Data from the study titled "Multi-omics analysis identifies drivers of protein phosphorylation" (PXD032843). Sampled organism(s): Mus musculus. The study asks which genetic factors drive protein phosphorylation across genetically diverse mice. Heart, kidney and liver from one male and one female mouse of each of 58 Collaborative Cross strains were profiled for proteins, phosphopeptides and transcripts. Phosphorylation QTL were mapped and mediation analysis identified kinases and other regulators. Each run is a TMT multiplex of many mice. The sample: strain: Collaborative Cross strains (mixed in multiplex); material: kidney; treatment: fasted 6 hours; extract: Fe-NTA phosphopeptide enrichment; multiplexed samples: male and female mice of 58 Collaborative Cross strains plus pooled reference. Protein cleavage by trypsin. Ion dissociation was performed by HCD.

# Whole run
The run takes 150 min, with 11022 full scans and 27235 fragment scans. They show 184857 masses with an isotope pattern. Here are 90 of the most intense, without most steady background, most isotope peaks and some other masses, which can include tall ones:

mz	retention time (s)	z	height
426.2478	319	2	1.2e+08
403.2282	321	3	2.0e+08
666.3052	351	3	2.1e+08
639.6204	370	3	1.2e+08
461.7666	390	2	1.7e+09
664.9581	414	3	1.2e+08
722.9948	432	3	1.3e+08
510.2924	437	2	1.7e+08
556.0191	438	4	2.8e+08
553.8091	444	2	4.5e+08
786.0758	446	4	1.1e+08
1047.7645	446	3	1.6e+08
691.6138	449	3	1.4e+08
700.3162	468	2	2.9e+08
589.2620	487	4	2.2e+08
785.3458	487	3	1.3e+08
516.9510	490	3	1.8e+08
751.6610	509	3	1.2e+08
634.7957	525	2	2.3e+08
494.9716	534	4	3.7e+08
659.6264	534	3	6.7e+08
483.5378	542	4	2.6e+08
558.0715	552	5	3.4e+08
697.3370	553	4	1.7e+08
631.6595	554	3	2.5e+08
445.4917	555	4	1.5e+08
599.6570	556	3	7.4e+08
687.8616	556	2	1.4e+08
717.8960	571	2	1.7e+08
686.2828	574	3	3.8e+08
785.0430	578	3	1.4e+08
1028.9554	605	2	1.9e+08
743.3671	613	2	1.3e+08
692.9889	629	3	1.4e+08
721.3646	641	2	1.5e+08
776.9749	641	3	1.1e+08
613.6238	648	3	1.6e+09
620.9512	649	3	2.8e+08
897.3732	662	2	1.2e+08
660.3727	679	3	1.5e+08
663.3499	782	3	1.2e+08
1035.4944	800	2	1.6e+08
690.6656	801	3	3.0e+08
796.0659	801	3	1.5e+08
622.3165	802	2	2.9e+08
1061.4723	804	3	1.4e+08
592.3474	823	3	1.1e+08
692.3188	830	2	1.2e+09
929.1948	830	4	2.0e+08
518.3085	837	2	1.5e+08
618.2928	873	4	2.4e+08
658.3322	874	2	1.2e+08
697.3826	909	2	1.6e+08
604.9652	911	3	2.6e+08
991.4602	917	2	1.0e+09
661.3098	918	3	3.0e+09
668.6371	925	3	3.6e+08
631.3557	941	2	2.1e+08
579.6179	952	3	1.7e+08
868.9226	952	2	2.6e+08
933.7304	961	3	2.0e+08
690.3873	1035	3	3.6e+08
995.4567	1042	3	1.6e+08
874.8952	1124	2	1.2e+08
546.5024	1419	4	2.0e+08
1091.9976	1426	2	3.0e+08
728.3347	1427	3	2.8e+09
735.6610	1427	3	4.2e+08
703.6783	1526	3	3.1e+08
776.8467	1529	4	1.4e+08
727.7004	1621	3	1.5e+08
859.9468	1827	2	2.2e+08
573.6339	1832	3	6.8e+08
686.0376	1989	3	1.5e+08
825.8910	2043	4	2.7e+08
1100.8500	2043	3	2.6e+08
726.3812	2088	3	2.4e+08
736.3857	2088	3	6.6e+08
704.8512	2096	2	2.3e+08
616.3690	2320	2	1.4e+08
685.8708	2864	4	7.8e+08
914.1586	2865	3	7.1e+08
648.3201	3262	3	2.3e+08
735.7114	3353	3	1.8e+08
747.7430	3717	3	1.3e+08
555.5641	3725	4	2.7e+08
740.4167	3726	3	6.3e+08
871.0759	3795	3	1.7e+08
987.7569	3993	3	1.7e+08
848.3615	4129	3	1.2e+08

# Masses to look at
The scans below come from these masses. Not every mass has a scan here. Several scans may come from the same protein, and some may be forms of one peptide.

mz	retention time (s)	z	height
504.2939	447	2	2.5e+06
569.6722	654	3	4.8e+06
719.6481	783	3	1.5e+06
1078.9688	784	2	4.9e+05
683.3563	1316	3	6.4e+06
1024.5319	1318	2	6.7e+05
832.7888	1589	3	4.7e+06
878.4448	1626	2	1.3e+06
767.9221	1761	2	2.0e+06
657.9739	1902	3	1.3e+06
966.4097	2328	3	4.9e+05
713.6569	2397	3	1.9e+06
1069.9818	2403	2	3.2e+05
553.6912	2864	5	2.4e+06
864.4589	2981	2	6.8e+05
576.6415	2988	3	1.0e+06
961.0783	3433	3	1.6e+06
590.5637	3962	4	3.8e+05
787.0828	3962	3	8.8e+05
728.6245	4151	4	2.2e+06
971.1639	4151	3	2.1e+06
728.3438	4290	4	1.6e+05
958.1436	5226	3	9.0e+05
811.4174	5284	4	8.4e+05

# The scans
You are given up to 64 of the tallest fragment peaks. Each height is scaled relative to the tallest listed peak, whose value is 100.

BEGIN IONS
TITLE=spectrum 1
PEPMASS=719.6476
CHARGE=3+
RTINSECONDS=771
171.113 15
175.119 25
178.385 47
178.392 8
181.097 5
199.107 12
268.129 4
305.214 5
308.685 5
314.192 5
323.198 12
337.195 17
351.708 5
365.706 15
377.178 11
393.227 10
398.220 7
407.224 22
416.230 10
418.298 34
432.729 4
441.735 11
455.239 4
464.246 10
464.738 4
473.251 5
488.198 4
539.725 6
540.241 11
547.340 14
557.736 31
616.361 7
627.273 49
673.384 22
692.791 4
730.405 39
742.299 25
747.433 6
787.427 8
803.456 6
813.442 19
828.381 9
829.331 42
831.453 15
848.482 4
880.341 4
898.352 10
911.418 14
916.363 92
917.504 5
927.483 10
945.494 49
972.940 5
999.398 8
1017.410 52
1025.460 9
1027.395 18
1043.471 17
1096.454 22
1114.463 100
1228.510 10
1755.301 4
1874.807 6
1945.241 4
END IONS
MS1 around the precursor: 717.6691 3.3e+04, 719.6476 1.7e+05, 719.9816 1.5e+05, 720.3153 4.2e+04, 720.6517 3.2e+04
Peptide call: (+304.21)-LES(+79.97)GGTNPTSSDSYSDR
Confidence: firm
Source protein: Protein phosphatase 1 regulatory subunit 12B (Ppp1r12b, Q8BG95)
Ions assigned:
1114.463 y10
916.363 y8
1017.410 y9
627.273 y5
945.494 b7-H3PO4
829.331 y7
730.405 b5-H3PO4
418.298 b1
557.736 y10++
742.299 y6
175.119 y1
1096.454 y10-H2O
673.384 b4-H3PO4
1043.471 b7
831.453 b6-H3PO4
171.113 internal-PT-CO
911.418 b6-H2O
547.340 b2
199.107 internal-PT
377.178 y3
540.241 y4
1228.510 y11
898.352 y8-H2O
828.381 b5
1025.460 b7-H2O
999.398 y9-H2O
616.361 b3-H3PO4
181.097 internal-PT-H2O
305.214 cleaved tag
488.198 internal-PTSSD

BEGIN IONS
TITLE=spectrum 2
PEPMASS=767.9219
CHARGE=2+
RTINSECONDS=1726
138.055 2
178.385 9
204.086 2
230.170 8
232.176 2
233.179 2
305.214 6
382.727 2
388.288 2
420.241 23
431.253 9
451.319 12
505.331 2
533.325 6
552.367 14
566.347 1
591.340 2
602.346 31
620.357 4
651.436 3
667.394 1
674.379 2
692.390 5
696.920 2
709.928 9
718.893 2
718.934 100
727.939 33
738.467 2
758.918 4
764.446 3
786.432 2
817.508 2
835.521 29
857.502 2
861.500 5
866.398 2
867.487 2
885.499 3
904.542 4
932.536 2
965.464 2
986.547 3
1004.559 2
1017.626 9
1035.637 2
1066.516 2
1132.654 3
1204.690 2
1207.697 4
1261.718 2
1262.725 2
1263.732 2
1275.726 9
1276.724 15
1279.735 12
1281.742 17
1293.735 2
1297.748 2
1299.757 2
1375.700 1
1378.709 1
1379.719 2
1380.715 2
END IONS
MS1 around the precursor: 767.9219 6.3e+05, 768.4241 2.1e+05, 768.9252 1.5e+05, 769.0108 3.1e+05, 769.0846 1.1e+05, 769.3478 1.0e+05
Peptide call: (+304.21)-DIS(+79.97)PSVTK(+304.21)
Confidence: firm
Source protein: RING1 and YY1-binding protein (Rybp, Q8CCI5)
Ions assigned:
718.934 p-H3PO4++
602.346 b3-H3PO4
835.521 y5
420.241 b1
552.367 y2
451.319 y1
1017.626 y7-H3PO4
533.325 b2
305.214 cleaved tag
904.542 y6-H3PO4
758.918 p-H2O++
651.436 y3
885.499 b6-H3PO4
986.547 b7-H3PO4
738.467 y4
786.432 b5-H3PO4
866.398 b5-H2O
505.331 a2
1066.516 b7-H2O
817.508 y5-H2O
965.464 b6-H2O

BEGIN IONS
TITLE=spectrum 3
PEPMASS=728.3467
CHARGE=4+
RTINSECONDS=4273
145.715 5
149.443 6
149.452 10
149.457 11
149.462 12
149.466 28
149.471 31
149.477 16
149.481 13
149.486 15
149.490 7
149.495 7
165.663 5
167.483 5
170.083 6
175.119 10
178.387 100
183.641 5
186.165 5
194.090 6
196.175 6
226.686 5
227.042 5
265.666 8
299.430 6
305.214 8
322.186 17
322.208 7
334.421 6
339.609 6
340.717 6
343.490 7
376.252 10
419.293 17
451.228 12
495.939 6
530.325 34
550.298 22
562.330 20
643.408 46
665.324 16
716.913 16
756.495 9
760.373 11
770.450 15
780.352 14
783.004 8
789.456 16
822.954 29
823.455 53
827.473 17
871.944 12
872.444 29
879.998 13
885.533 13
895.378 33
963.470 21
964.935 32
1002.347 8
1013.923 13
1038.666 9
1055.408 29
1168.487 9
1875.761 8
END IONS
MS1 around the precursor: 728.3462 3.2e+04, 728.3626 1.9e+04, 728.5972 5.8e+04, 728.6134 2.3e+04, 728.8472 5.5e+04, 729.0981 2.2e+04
Peptide call: (+304.21)-PQILEPRPQS(+79.97)PDLC(+57.02)DDDVEFR
Confidence: firm
Source protein: Septin-4 (Septin4, P28661)
Ions assigned:
823.455 b12-H3PO4++ isotope
643.408 b3
530.325 b2
895.378 y7
822.954 b12-H3PO4++
1055.408 y8
550.298 y4
322.186 y2
665.324 y5
716.913 b10-H3PO4++
780.352 y6
885.533 b5
871.944 b12++
451.228 y3
175.119 y1
1168.487 y9
756.495 b4
305.214 cleaved tag

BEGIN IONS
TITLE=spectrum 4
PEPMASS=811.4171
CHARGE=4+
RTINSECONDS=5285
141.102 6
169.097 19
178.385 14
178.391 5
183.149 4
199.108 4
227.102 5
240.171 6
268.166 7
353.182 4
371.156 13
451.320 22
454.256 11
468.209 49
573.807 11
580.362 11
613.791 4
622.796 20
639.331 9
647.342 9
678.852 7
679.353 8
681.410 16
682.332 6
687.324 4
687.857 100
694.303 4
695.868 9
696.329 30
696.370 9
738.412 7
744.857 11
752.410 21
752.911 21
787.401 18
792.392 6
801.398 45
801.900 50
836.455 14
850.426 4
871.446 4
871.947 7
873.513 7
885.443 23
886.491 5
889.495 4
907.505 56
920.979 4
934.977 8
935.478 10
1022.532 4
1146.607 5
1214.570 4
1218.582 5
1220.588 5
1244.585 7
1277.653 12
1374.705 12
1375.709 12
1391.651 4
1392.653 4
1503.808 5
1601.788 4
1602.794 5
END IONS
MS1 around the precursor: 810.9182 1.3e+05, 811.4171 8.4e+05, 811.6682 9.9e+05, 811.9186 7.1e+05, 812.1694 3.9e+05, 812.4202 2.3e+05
Peptide call: (+304.21)-LTRES(+79.97)GTDFPIPAVPPGTDPETEK(+304.21)
Confidence: tentative
Next best: (+304.21)-LTRESGT(+79.97)DFPIPAVPPGTDPETEK(+304.21) - speculative; (+304.21)-LT(+79.97)RESGTDFPIPAVPPGTDPETEK(+304.21) - speculative
Localization is not certain.
Source protein: Septin-4 (Septin4, P28661)
Ions assigned (first sequence):
687.857 y10++
907.505 y5
801.900 b11++ isotope
468.209 internal-PPGTD
801.398 b11++
696.329 b9++
885.443 b13++
451.320 y1
752.911 b11-H3PO4++ isotope
752.410 b11-H3PO4++
622.796 b8++
169.097 internal-PA
681.410 y3
836.455 b13-H3PO4++
371.156 internal-PGTD
1277.653 y9
1375.709 y10 isotope
1374.705 y10
454.256 y5++
573.807 b8-H3PO4++
744.857 b10++
580.362 y2
935.478 b14++ isotope
696.370 b10-H3PO4++ isotope
639.331 y9++
695.868 b10-H3PO4++
647.342 b9-H3PO4++
679.353 y10-H2O++ isotope
934.977 b14++
678.852 y10-H2O++
873.513 b5-H3PO4
1244.585 b8
268.166 internal-PAV
141.102 internal-PA-CO
792.392 b11-H2O++
1503.808 b11-H3PO4
1602.794 b11 isotope
1146.607 b8-H3PO4
227.102 internal-PE
353.182 internal-PPGT
687.324 b9-H2O++
889.495 y5-H2O
613.791 b8-H2O++
1601.788 b11
1392.653 b9 isotope
1391.651 b9
1022.532 y6
199.108 internal-PE-CO

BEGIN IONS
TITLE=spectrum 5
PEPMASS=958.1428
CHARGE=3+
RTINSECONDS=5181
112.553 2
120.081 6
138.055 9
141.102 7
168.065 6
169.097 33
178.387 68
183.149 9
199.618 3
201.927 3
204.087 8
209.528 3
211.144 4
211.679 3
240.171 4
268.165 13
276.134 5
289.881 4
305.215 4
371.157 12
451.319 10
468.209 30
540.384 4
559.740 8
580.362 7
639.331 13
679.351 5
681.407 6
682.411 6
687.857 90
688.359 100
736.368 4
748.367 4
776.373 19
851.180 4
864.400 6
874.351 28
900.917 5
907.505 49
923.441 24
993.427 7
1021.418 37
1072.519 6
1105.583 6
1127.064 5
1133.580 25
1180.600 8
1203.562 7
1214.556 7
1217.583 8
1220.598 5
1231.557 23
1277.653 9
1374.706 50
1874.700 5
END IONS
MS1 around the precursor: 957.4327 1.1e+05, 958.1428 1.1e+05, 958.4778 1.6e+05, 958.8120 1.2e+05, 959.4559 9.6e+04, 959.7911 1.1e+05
Peptide call: (+304.21)-ES(+79.97)GTDFPIPAVPPGTDPETEK(+304.21)
Confidence: tentative
Next best: (+304.21)-ESGT(+79.97)DFPIPAVPPGTDPETEK(+304.21) - tentative
Localization is not certain.
Source protein: Septin-4 (Septin4, P28661)
Ions assigned (first sequence):
688.359 y10++ isotope
687.857 y10++
1374.706 y10
907.505 y5
1021.418 b6
169.097 internal-PA
468.209 internal-PPGTD
874.351 b5
1133.580 b8-H3PO4
923.441 b6-H3PO4
1231.557 b8
776.373 b5-H3PO4
639.331 y9++
268.165 internal-PAV
371.157 internal-PGTD
451.319 y1
1277.653 y9
183.149 internal-PI-CO
1180.600 y8
1203.562 a8
993.427 a6
141.102 internal-PA-CO
580.362 y2
120.081 imm(F)
681.407 y3
211.144 internal-PI
305.215 cleaved tag

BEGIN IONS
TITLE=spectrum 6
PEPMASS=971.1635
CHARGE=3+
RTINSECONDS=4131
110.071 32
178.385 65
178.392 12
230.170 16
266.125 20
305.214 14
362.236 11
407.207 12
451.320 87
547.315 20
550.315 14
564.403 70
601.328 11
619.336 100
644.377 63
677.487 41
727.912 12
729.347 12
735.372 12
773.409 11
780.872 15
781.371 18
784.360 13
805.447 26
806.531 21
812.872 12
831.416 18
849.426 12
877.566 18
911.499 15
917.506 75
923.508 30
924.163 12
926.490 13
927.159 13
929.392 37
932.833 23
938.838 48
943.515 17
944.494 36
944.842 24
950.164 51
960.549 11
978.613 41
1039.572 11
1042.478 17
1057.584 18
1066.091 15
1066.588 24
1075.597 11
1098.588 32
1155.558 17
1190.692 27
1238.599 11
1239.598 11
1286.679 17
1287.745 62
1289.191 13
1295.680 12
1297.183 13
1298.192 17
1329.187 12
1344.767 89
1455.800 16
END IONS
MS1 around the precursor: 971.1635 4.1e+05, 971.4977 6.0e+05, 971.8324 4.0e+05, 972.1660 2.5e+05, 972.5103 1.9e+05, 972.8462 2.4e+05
Peptide call: (+304.21)-GSTS(+79.97)PDLLM(+15.99)HQGPPDTAEIIK(+304.21)
Confidence: good
Source protein: Alpha-ketoglutarate dehydrogenase component 4 (Kgd4, Q9CQX8)
Ions assigned:
619.336 b4-H3PO4
1344.767 y10
451.320 y1
564.403 y2
644.377 y9++
1287.745 y9
677.487 y3
978.613 y6
929.392 b6
944.494 b7-H3PO4
110.071 imm(H)
1190.692 y8
805.447 y12++
806.531 y4
266.125 internal-HQ
831.416 b6-H3PO4
1057.584 b8-H3PO4
877.566 y5
1042.478 b7
1155.558 b8
1455.800 y11-NH3
550.315 b3
305.214 cleaved tag
784.360 b11++
727.912 y11-H2O++
735.372 b11-H3PO4++
812.872 b12++
1239.598 b9-CH4SO isotope
362.236 b1
1238.599 b9-CH4SO

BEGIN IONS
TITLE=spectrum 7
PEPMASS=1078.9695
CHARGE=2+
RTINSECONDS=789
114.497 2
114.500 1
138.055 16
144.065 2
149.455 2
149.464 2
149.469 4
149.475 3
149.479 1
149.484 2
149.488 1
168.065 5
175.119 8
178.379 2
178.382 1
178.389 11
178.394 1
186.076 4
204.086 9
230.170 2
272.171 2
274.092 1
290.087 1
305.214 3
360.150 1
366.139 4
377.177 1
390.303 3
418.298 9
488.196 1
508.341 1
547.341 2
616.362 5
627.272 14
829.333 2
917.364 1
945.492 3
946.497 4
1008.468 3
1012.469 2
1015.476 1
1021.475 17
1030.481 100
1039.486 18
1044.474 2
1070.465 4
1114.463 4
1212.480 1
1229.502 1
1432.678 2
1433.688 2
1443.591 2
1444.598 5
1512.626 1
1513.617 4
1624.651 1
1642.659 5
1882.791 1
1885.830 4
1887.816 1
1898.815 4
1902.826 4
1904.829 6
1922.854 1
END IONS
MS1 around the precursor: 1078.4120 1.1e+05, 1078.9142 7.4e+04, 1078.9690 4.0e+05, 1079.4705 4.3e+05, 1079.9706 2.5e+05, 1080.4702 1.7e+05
The same neutral mass as scan 1, at another charge and at about the same time. The peaks in common include scan 1's b1, b2, y1, y3, y5, y7 and y10.
Peptide call: (+304.21)-LES(+79.97)GGTNPTSSDSYSDR
Confidence: good
Source protein: Protein phosphatase 1 regulatory subunit 12B (Ppp1r12b, Q8BG95)
Ions assigned:
627.272 y5
418.298 b1
175.119 y1
616.362 b3-H3PO4
1114.463 y10
390.303 a1
305.214 cleaved tag
945.492 b7-H3PO4
1443.591 y14
547.341 b2
1433.688 b12-H3PO4 isotope
1432.678 b12-H3PO4
829.333 y7
377.177 y3
360.150 y3-NH3

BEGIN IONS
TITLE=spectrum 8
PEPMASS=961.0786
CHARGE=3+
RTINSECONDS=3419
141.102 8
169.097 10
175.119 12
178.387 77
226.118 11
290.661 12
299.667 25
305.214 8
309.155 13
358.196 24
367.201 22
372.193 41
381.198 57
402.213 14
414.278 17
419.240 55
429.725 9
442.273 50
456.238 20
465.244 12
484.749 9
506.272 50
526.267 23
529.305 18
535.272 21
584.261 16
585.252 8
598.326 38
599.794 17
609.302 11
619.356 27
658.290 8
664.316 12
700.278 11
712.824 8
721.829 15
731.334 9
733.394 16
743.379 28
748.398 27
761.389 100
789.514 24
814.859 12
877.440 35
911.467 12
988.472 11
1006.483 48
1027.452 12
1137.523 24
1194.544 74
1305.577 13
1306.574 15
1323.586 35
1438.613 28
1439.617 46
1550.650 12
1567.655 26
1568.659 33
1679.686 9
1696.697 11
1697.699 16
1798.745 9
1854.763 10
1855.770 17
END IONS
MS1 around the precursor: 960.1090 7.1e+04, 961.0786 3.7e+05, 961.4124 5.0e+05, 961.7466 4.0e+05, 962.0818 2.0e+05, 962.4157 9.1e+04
Peptide call: (+304.21)-HSS(+79.97)YPAGTEEDEGMEEELSPFR
Confidence: good
Source protein: Bcl2-associated agonist of cell death (Bad, Q61337)
Ions assigned:
761.389 b4-H3PO4
1194.544 y10
381.198 b4-H3PO4++
419.240 y3
442.273 b1
506.272 y4
1006.483 y8
1439.617 y12 isotope
598.326 b3-H3PO4
1323.586 y11
877.440 y7
1568.659 y13 isotope
1438.613 y12
619.356 y5
748.398 y6
1567.655 y13
299.667 b3-H3PO4++
1137.523 y9
529.305 b2
414.278 a1
1855.770 y16 isotope
584.261 b8-H2O++
1697.699 y14 isotope
1306.574 y11-H2O isotope
402.213 y3-NH3
1305.577 y11-H2O
465.244 b6-H3PO4++
175.119 y1
1027.452 b6
988.472 y8-H2O
226.118 internal-PAG
1696.697 y14
169.097 internal-PA
1854.763 y16
429.725 b5-H3PO4++
1679.686 y14-NH3
305.214 cleaved tag
585.252 internal-PAGTEE
141.102 internal-PA-CO

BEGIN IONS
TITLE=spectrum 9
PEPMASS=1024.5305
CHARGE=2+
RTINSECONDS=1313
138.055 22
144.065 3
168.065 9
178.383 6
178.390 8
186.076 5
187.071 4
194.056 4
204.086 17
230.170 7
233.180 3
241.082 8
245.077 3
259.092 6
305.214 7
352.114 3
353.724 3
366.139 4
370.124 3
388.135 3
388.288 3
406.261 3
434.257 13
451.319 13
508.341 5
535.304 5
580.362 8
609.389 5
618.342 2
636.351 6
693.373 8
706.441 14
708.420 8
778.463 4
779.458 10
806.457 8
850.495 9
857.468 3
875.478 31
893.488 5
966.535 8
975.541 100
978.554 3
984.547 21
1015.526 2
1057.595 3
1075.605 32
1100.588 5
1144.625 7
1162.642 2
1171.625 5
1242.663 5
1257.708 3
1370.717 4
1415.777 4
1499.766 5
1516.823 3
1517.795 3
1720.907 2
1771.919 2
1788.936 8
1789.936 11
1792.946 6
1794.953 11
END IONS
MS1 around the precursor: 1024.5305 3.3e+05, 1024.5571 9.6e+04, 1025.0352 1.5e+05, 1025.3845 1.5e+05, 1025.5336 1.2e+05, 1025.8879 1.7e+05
Peptide call: (+304.21)-ETTGLS(+79.97)PQAAQEK(+304.21)
Confidence: firm
Source protein: Zinc finger protein with KRAB and SCAN domains 1 (Zkscan1, Q8BGS3)
Ions assigned:
975.541 p-H3PO4++
1075.605 y7
875.478 b6-H3PO4
451.319 y1
434.257 b1
779.458 y4
850.495 y5
806.457 b5
580.362 y2
708.420 y3
693.373 b4
305.214 cleaved tag
1144.625 y8-H3PO4
636.351 b3
535.304 b2
1100.588 b8-H3PO4
1242.663 b10-H3PO4
1171.625 b9-H3PO4
1499.766 b12-H3PO4
778.463 a5
1415.777 y11-H3PO4
1370.717 b11-H3PO4
1516.823 y12-H3PO4
1257.708 y9-H3PO4
1057.595 y7-H2O
978.554 y6
406.261 a1
1015.526 p-H2O++
618.342 b3-H2O

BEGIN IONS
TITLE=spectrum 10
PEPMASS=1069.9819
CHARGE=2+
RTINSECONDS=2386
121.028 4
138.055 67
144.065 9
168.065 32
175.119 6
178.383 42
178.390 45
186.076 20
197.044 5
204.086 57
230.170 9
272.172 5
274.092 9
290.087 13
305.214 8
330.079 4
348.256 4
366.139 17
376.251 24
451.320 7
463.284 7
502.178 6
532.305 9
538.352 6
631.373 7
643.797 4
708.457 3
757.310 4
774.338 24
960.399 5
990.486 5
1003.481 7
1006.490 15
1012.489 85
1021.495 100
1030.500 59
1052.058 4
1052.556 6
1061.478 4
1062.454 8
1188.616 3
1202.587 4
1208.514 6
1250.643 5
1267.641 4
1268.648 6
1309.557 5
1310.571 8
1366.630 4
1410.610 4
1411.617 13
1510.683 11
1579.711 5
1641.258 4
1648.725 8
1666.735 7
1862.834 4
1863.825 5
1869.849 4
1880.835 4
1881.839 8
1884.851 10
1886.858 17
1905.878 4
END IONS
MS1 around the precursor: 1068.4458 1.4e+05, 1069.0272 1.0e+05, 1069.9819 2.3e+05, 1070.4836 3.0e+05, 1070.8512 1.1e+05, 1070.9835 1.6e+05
Peptide call: (+304.21)-ASS(+79.97)VTTFTGEPNMC(+57.02)PR
Confidence: good
Source protein: Cysteine-rich protein 2 (Crip2, Q9DCT8)
Ions assigned:
774.338 y6
376.251 b1
532.305 b3-H3PO4
305.214 cleaved tag
631.373 b4-H3PO4
463.284 b2
1208.514 y10
175.119 y1
1268.648 b10-H3PO4 isotope
960.399 y8
1309.557 y11
272.172 y2
348.256 a1
1267.641 b10-H3PO4
1410.610 y12
757.310 y6-NH3

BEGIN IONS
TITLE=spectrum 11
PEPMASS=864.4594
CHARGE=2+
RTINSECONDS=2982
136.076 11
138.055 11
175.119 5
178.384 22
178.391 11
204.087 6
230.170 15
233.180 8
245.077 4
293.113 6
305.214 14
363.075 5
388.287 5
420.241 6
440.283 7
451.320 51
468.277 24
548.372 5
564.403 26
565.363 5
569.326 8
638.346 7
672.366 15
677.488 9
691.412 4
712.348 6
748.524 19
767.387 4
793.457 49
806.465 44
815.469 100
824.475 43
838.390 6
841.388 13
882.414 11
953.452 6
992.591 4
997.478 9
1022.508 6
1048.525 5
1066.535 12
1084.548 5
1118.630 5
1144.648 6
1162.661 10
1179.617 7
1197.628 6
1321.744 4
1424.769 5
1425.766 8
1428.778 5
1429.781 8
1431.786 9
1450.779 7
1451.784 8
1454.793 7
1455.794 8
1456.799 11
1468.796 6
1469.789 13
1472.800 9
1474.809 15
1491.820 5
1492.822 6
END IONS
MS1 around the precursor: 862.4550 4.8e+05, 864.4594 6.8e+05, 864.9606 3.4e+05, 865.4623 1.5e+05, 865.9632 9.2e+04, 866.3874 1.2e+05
Peptide call: (+304.21)-YTS(+79.97)EDAILK(+304.21)
Confidence: firm
Source protein: Roundabout homolog 4 (Robo4, Q8C310)
Ions assigned:
815.469 p-H3PO4++
451.320 y1
564.403 y2
468.277 b1
748.524 y4
305.214 cleaved tag
1066.535 b7-H3PO4
882.414 b5-H3PO4
136.076 imm(Y)
1162.661 y8-H3PO4
677.488 y3
569.326 b2
1179.617 b8-H3PO4
638.346 b3-H3PO4
440.283 a1
953.452 b6-H3PO4
992.591 y6
767.387 b4-H3PO4

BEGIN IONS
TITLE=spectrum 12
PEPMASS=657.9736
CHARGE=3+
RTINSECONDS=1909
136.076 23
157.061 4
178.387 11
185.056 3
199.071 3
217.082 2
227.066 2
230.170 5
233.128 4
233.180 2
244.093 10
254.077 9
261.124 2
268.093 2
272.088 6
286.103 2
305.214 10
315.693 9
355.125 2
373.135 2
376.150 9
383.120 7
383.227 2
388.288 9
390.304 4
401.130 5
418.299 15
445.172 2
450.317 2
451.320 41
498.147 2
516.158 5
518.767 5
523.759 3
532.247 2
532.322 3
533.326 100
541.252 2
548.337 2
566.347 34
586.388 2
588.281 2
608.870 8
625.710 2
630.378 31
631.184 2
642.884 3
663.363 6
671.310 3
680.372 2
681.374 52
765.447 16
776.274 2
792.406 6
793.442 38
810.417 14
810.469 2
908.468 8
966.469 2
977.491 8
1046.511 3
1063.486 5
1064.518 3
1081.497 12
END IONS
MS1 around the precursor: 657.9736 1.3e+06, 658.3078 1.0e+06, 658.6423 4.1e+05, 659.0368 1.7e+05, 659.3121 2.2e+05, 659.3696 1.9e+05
Peptide call: (+304.21)-LDPYDS(+79.97)SEDDK(+304.21)
Confidence: fair
Next best: (+304.21)-LDPYDSS(+79.97)EDDK(+304.21) - speculative
Localization is not certain.
Source protein: Septin-4 (Septin4, P28661)
Ions assigned (first sequence):
533.326 b2
681.374 y3
451.320 y1
793.442 b4
566.347 y2
630.378 b3
136.076 imm(Y)
765.447 a4
418.299 b1
810.417 y4
1081.497 y7-H3PO4
305.214 cleaved tag
376.150 internal-DPY
908.468 b5
977.491 b6-H3PO4
792.406 y4-H2O
663.363 y3-H2O
233.128 internal-PY-CO
390.304 a1
1064.518 b7-H3PO4
671.310 y9-H3PO4++
199.071 internal-SE-H2O
217.082 internal-SE
541.252 y7-H3PO4++
261.124 internal-PY
966.469 y6-H3PO4
548.337 y2-H2O

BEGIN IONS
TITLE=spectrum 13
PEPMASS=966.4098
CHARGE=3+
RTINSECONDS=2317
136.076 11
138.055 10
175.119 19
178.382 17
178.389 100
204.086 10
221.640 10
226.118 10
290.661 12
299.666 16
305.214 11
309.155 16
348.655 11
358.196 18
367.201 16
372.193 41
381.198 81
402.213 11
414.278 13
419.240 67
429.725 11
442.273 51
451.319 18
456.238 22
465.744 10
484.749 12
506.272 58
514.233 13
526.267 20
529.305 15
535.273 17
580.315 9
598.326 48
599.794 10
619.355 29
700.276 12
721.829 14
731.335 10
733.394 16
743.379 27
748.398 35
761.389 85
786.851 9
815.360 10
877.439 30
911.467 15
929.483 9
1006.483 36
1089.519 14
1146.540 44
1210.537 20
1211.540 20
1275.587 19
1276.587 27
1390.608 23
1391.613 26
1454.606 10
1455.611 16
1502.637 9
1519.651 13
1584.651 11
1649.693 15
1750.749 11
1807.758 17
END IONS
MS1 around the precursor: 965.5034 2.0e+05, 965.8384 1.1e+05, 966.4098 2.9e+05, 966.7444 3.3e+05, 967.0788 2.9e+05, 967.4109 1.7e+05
Against scan 8, the neutral mass is about 15.99 Da heavier. The peaks in common include that scan's b2, y1, y3, y4, y5, y6, y7 and y8. Moved by the same mass: scan 8's y10 to 1210.537, y12 to 1454.606.
Peptide call: (+304.21)-HSS(+79.97)YPAGTEEDEGM(+15.99)EEELSPFR
Confidence: good
Source protein: Bcl2-associated agonist of cell death (Bad, Q61337)
Ions assigned:
761.389 b4-H3PO4
381.198 b4-H3PO4++
419.240 y3
506.272 y4
442.273 b1
598.326 b3-H3PO4
1146.540 y10-CH4SO
1006.483 y8
748.398 y6
877.439 y7
619.355 y5
1276.587 y11-CH4SO isotope
1391.613 y12-CH4SO isotope
1390.608 y12-CH4SO
1211.540 y10 isotope
1210.537 y10
175.119 y1
1275.587 y11-CH4SO
299.666 b3-H3PO4++
1455.611 y12 isotope
529.305 b2
1089.519 y9-CH4SO
414.278 a1
1519.651 y13-CH4SO
514.233 b6++
348.655 b3++
402.213 y3-NH3
136.076 imm(Y)
305.214 cleaved tag
429.725 b5-H3PO4++
226.118 internal-PAG
221.640 b1++
1454.606 y12
929.483 b6-H3PO4

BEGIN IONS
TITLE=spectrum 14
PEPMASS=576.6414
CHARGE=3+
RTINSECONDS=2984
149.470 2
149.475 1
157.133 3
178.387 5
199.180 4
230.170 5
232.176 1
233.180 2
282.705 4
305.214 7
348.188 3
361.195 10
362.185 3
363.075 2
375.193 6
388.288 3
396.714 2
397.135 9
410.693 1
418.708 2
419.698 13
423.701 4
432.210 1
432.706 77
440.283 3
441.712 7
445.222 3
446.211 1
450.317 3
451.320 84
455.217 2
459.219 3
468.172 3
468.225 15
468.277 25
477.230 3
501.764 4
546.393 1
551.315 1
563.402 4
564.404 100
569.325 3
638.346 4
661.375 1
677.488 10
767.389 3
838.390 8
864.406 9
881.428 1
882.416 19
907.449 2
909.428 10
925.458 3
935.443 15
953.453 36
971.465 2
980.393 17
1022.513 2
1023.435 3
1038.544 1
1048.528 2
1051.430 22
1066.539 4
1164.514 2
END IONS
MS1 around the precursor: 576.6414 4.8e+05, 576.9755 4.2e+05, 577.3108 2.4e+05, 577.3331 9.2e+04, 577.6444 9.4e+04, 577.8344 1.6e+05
Same neutral mass as scan 11, in a different charge state and at about the same time. Recurring here: that scan's b1, b2, y1, y2 and y3.
Peptide call: (+304.21)-YTS(+79.97)EDAILK(+304.21)
Confidence: good
Source protein: Roundabout homolog 4 (Robo4, Q8C310)
Ions assigned:
564.404 y2
451.320 y1
953.453 b6-H3PO4
468.277 b1
1051.430 b6
882.416 b5-H3PO4
980.393 b5
677.488 y3
305.214 cleaved tag
1066.539 b7-H3PO4
282.705 y2++
638.346 b3-H3PO4
767.389 b4-H3PO4
440.283 a1
1023.435 a6
569.325 b2
1164.514 b7
551.315 b2-H2O
546.393 y2-H2O

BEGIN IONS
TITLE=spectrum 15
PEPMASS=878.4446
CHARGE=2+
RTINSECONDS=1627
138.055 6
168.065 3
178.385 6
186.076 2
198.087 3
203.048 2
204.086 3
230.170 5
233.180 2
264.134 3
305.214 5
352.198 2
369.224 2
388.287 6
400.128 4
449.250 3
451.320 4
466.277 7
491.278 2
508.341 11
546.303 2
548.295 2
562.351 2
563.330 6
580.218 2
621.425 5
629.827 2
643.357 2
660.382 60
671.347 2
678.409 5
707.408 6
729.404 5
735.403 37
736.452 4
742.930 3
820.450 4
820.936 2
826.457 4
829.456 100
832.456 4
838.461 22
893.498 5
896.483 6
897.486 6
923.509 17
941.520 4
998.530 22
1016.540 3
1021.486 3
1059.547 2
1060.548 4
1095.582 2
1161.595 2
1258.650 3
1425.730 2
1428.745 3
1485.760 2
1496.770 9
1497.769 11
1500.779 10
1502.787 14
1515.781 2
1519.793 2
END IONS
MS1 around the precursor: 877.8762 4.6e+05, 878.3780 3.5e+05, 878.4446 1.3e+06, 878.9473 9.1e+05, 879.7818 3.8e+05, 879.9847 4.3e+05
Peptide call: (+42.01)-MEK(+304.21)PPS(+79.97)PPPPPR
Confidence: firm
Source protein: Thioredoxin reductase 3 (Txnrd3, Q99MD6)
Ions assigned:
829.456 p-H3PO4++
660.382 y6
735.403 b3
998.530 b6-H3PO4
923.509 y9-H3PO4
466.277 y4
707.408 a3
563.330 y5
305.214 cleaved tag
729.404 y7-H3PO4
678.409 y10-H3PO4++
832.456 b4
826.457 y8-H3PO4
449.250 y4-NH3
1021.486 y9
742.930 y11-H3PO4++
1095.582 b7-H3PO4
643.357 y6-NH3
352.198 y3-NH3
369.224 y3
546.303 y5-NH3
548.295 b7-H3PO4++
562.351 internal-EK(+304.21)

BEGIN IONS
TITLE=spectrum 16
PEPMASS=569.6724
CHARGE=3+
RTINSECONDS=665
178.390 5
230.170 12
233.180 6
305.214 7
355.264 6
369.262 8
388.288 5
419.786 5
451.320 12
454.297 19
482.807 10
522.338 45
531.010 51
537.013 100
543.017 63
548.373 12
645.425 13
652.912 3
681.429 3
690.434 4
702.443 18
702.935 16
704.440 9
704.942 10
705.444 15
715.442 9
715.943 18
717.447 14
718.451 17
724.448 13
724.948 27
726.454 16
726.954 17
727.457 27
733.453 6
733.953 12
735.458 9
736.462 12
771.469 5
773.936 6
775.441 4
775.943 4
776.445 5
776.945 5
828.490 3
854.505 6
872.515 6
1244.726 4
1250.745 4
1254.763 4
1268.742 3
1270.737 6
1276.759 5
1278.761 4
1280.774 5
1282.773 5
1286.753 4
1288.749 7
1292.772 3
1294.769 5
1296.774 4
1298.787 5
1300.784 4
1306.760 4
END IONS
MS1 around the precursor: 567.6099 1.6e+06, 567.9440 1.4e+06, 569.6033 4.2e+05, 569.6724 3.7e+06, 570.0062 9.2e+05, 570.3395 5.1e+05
Peptide call: (+304.21)-K(+304.21)TS(+79.97)GPPK(+304.21)
Confidence: firm
Source protein: Cysteine-rich protein 2 (Crip2, Q9DCT8)
Ions assigned:
537.013 p-H3PO4+++
454.297 b3-H3PO4++
702.443 y4
645.425 y3
548.373 y2
451.320 y1
482.807 b4-H3PO4++
369.262 b1++
305.214 cleaved tag
872.515 y6-H3PO4
771.469 y5-H3PO4
419.786 b2++

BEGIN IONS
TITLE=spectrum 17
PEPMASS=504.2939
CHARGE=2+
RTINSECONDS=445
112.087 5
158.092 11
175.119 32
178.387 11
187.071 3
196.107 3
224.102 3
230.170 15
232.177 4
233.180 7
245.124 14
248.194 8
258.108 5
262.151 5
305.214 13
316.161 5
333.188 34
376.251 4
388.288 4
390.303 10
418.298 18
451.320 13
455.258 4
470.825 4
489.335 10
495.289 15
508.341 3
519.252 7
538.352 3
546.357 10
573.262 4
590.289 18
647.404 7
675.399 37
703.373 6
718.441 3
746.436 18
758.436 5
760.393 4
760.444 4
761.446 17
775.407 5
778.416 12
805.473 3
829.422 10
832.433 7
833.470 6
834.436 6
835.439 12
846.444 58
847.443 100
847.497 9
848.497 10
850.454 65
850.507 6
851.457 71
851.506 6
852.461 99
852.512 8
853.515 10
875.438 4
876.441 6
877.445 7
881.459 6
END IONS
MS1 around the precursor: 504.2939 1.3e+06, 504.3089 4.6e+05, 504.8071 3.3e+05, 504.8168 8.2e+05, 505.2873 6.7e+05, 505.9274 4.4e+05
Peptide call: (+304.21)-IAGEASR
Confidence: good
Source protein: Histone H2B type 1-C/E/G (H2bc4, Q6ZWY9) (or a close relative)
Ions assigned:
675.399 b4
333.188 y3
175.119 y1
746.436 b5
590.289 y6
418.298 b1
495.289 p-H2O++
245.124 y2-NH3
305.214 cleaved tag
158.092 y1-NH3
390.303 a1
546.357 b3
489.335 b2
647.404 a4
519.252 y5
833.470 b6
316.161 y3-NH3
258.108 internal-AGE
262.151 y2
112.087 imm(R-NH3)
573.262 y6-NH3
718.441 a5
805.473 a6

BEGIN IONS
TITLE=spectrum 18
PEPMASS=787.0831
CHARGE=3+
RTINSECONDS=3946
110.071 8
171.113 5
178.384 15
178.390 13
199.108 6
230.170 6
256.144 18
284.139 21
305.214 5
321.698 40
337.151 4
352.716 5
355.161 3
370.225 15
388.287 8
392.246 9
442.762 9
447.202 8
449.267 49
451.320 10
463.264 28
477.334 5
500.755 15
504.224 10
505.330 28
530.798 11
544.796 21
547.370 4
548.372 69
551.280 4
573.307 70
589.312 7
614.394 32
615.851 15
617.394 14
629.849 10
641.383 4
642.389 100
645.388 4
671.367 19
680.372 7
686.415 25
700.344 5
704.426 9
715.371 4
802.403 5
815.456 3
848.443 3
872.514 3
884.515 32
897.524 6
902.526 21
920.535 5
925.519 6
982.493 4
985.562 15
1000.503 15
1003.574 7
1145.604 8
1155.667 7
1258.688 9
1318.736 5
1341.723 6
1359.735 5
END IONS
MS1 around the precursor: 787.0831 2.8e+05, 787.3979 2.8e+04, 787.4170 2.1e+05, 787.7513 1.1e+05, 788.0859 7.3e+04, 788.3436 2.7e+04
Peptide call: (+304.21)-SLHPWYGITPTSS(+79.97)PK(+304.21)
Confidence: firm
Source protein: MICAL-like protein 1 (Micall1, Q8BGT6)
Ions assigned:
642.389 b3
573.307 b7++
548.372 y2
321.698 b3++
614.394 a3
463.264 b5++
505.330 b2
902.526 y6-H3PO4
284.139 internal-PW
544.796 b6++
671.367 b9-H2O++
256.144 internal-PW-CO
500.755 y6++
370.225 b4++
1000.503 y6
617.394 y3-H3PO4
629.849 b8++
504.224 internal-PWYG
451.320 y1
392.246 b1
704.426 y4-H3PO4
1258.688 b8
1145.604 b7
110.071 imm(H)
447.202 internal-PWY
1003.574 y7-H3PO4
680.372 b9++
1341.723 b9-H2O
199.108 internal-TP
925.519 b5
897.524 a5
1359.735 b9
802.403 y4
352.716 y4-H3PO4++
477.334 a2
305.214 cleaved tag
171.113 internal-GI
715.371 y3
982.493 y6-H2O
551.280 y7++

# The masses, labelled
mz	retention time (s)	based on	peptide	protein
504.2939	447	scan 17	(+304.21)-IAGEASR	H2bc4 (or a close relative)
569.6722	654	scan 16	(+304.21)-K(+304.21)TS(+79.97)GPPK(+304.21)	Crip2
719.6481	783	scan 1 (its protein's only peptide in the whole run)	(+304.21)-LES(+79.97)GGTNPTSSDSYSDR	Ppp1r12b (rests on one peptide)
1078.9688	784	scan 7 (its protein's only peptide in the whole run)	(+304.21)-LES(+79.97)GGTNPTSSDSYSDR	Ppp1r12b (rests on one peptide)
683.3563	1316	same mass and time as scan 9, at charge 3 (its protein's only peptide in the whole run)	(+304.21)-ETTGLS(+79.97)PQAAQEK(+304.21)	Zkscan1 (rests on one peptide)
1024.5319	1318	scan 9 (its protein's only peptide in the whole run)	(+304.21)-ETTGLS(+79.97)PQAAQEK(+304.21)	Zkscan1 (rests on one peptide)
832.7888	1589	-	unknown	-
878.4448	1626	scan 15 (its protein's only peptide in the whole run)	(+42.01)-MEK(+304.21)PPS(+79.97)PPPPPR	Txnrd3 (rests on one peptide)
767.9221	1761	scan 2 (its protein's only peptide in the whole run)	(+304.21)-DIS(+79.97)PSVTK(+304.21)	Rybp (rests on one peptide)
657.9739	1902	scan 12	(+304.21)-LDPYDS(+79.97)SEDDK(+304.21) (site uncertain)	Septin4
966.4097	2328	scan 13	(+304.21)-HSS(+79.97)YPAGTEEDEGM(+15.99)EEELSPFR	Bad
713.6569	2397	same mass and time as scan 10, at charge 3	(+304.21)-ASS(+79.97)VTTFTGEPNMC(+57.02)PR	Crip2
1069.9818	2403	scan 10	(+304.21)-ASS(+79.97)VTTFTGEPNMC(+57.02)PR	Crip2
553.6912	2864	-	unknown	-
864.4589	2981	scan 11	(+304.21)-YTS(+79.97)EDAILK(+304.21)	Robo4
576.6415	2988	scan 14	(+304.21)-YTS(+79.97)EDAILK(+304.21)	Robo4
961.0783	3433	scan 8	(+304.21)-HSS(+79.97)YPAGTEEDEGMEEELSPFR	Bad
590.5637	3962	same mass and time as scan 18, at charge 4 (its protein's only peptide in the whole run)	(+304.21)-SLHPWYGITPTSS(+79.97)PK(+304.21)	Micall1 (rests on one peptide)
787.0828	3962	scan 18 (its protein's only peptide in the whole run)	(+304.21)-SLHPWYGITPTSS(+79.97)PK(+304.21)	Micall1 (rests on one peptide)
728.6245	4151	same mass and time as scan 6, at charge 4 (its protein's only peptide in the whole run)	(+304.21)-GSTS(+79.97)PDLLM(+15.99)HQGPPDTAEIIK(+304.21)	Kgd4 (rests on one peptide)
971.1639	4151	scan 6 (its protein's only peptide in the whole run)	(+304.21)-GSTS(+79.97)PDLLM(+15.99)HQGPPDTAEIIK(+304.21)	Kgd4 (rests on one peptide)
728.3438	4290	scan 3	(+304.21)-PQILEPRPQS(+79.97)PDLC(+57.02)DDDVEFR	Septin4
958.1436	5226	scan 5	(+304.21)-ES(+79.97)GTDFPIPAVPPGTDPETEK(+304.21) (site uncertain)	Septin4
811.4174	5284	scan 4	(+304.21)-LTRES(+79.97)GTDFPIPAVPPGTDPETEK(+304.21) (site uncertain)	Septin4

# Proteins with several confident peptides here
- Scans 3, 4, 5 and 12: 4 peptides of Septin-4 (Septin4, P28661). These scans cover residues 59-79, 112-122 and 428-451 of its 478 residues.
- Scans 10 and 16: 2 peptides of Cysteine-rich protein 2 (Crip2, Q9DCT8). These scans cover residues 102-108 and 113-128 of its 208 residues.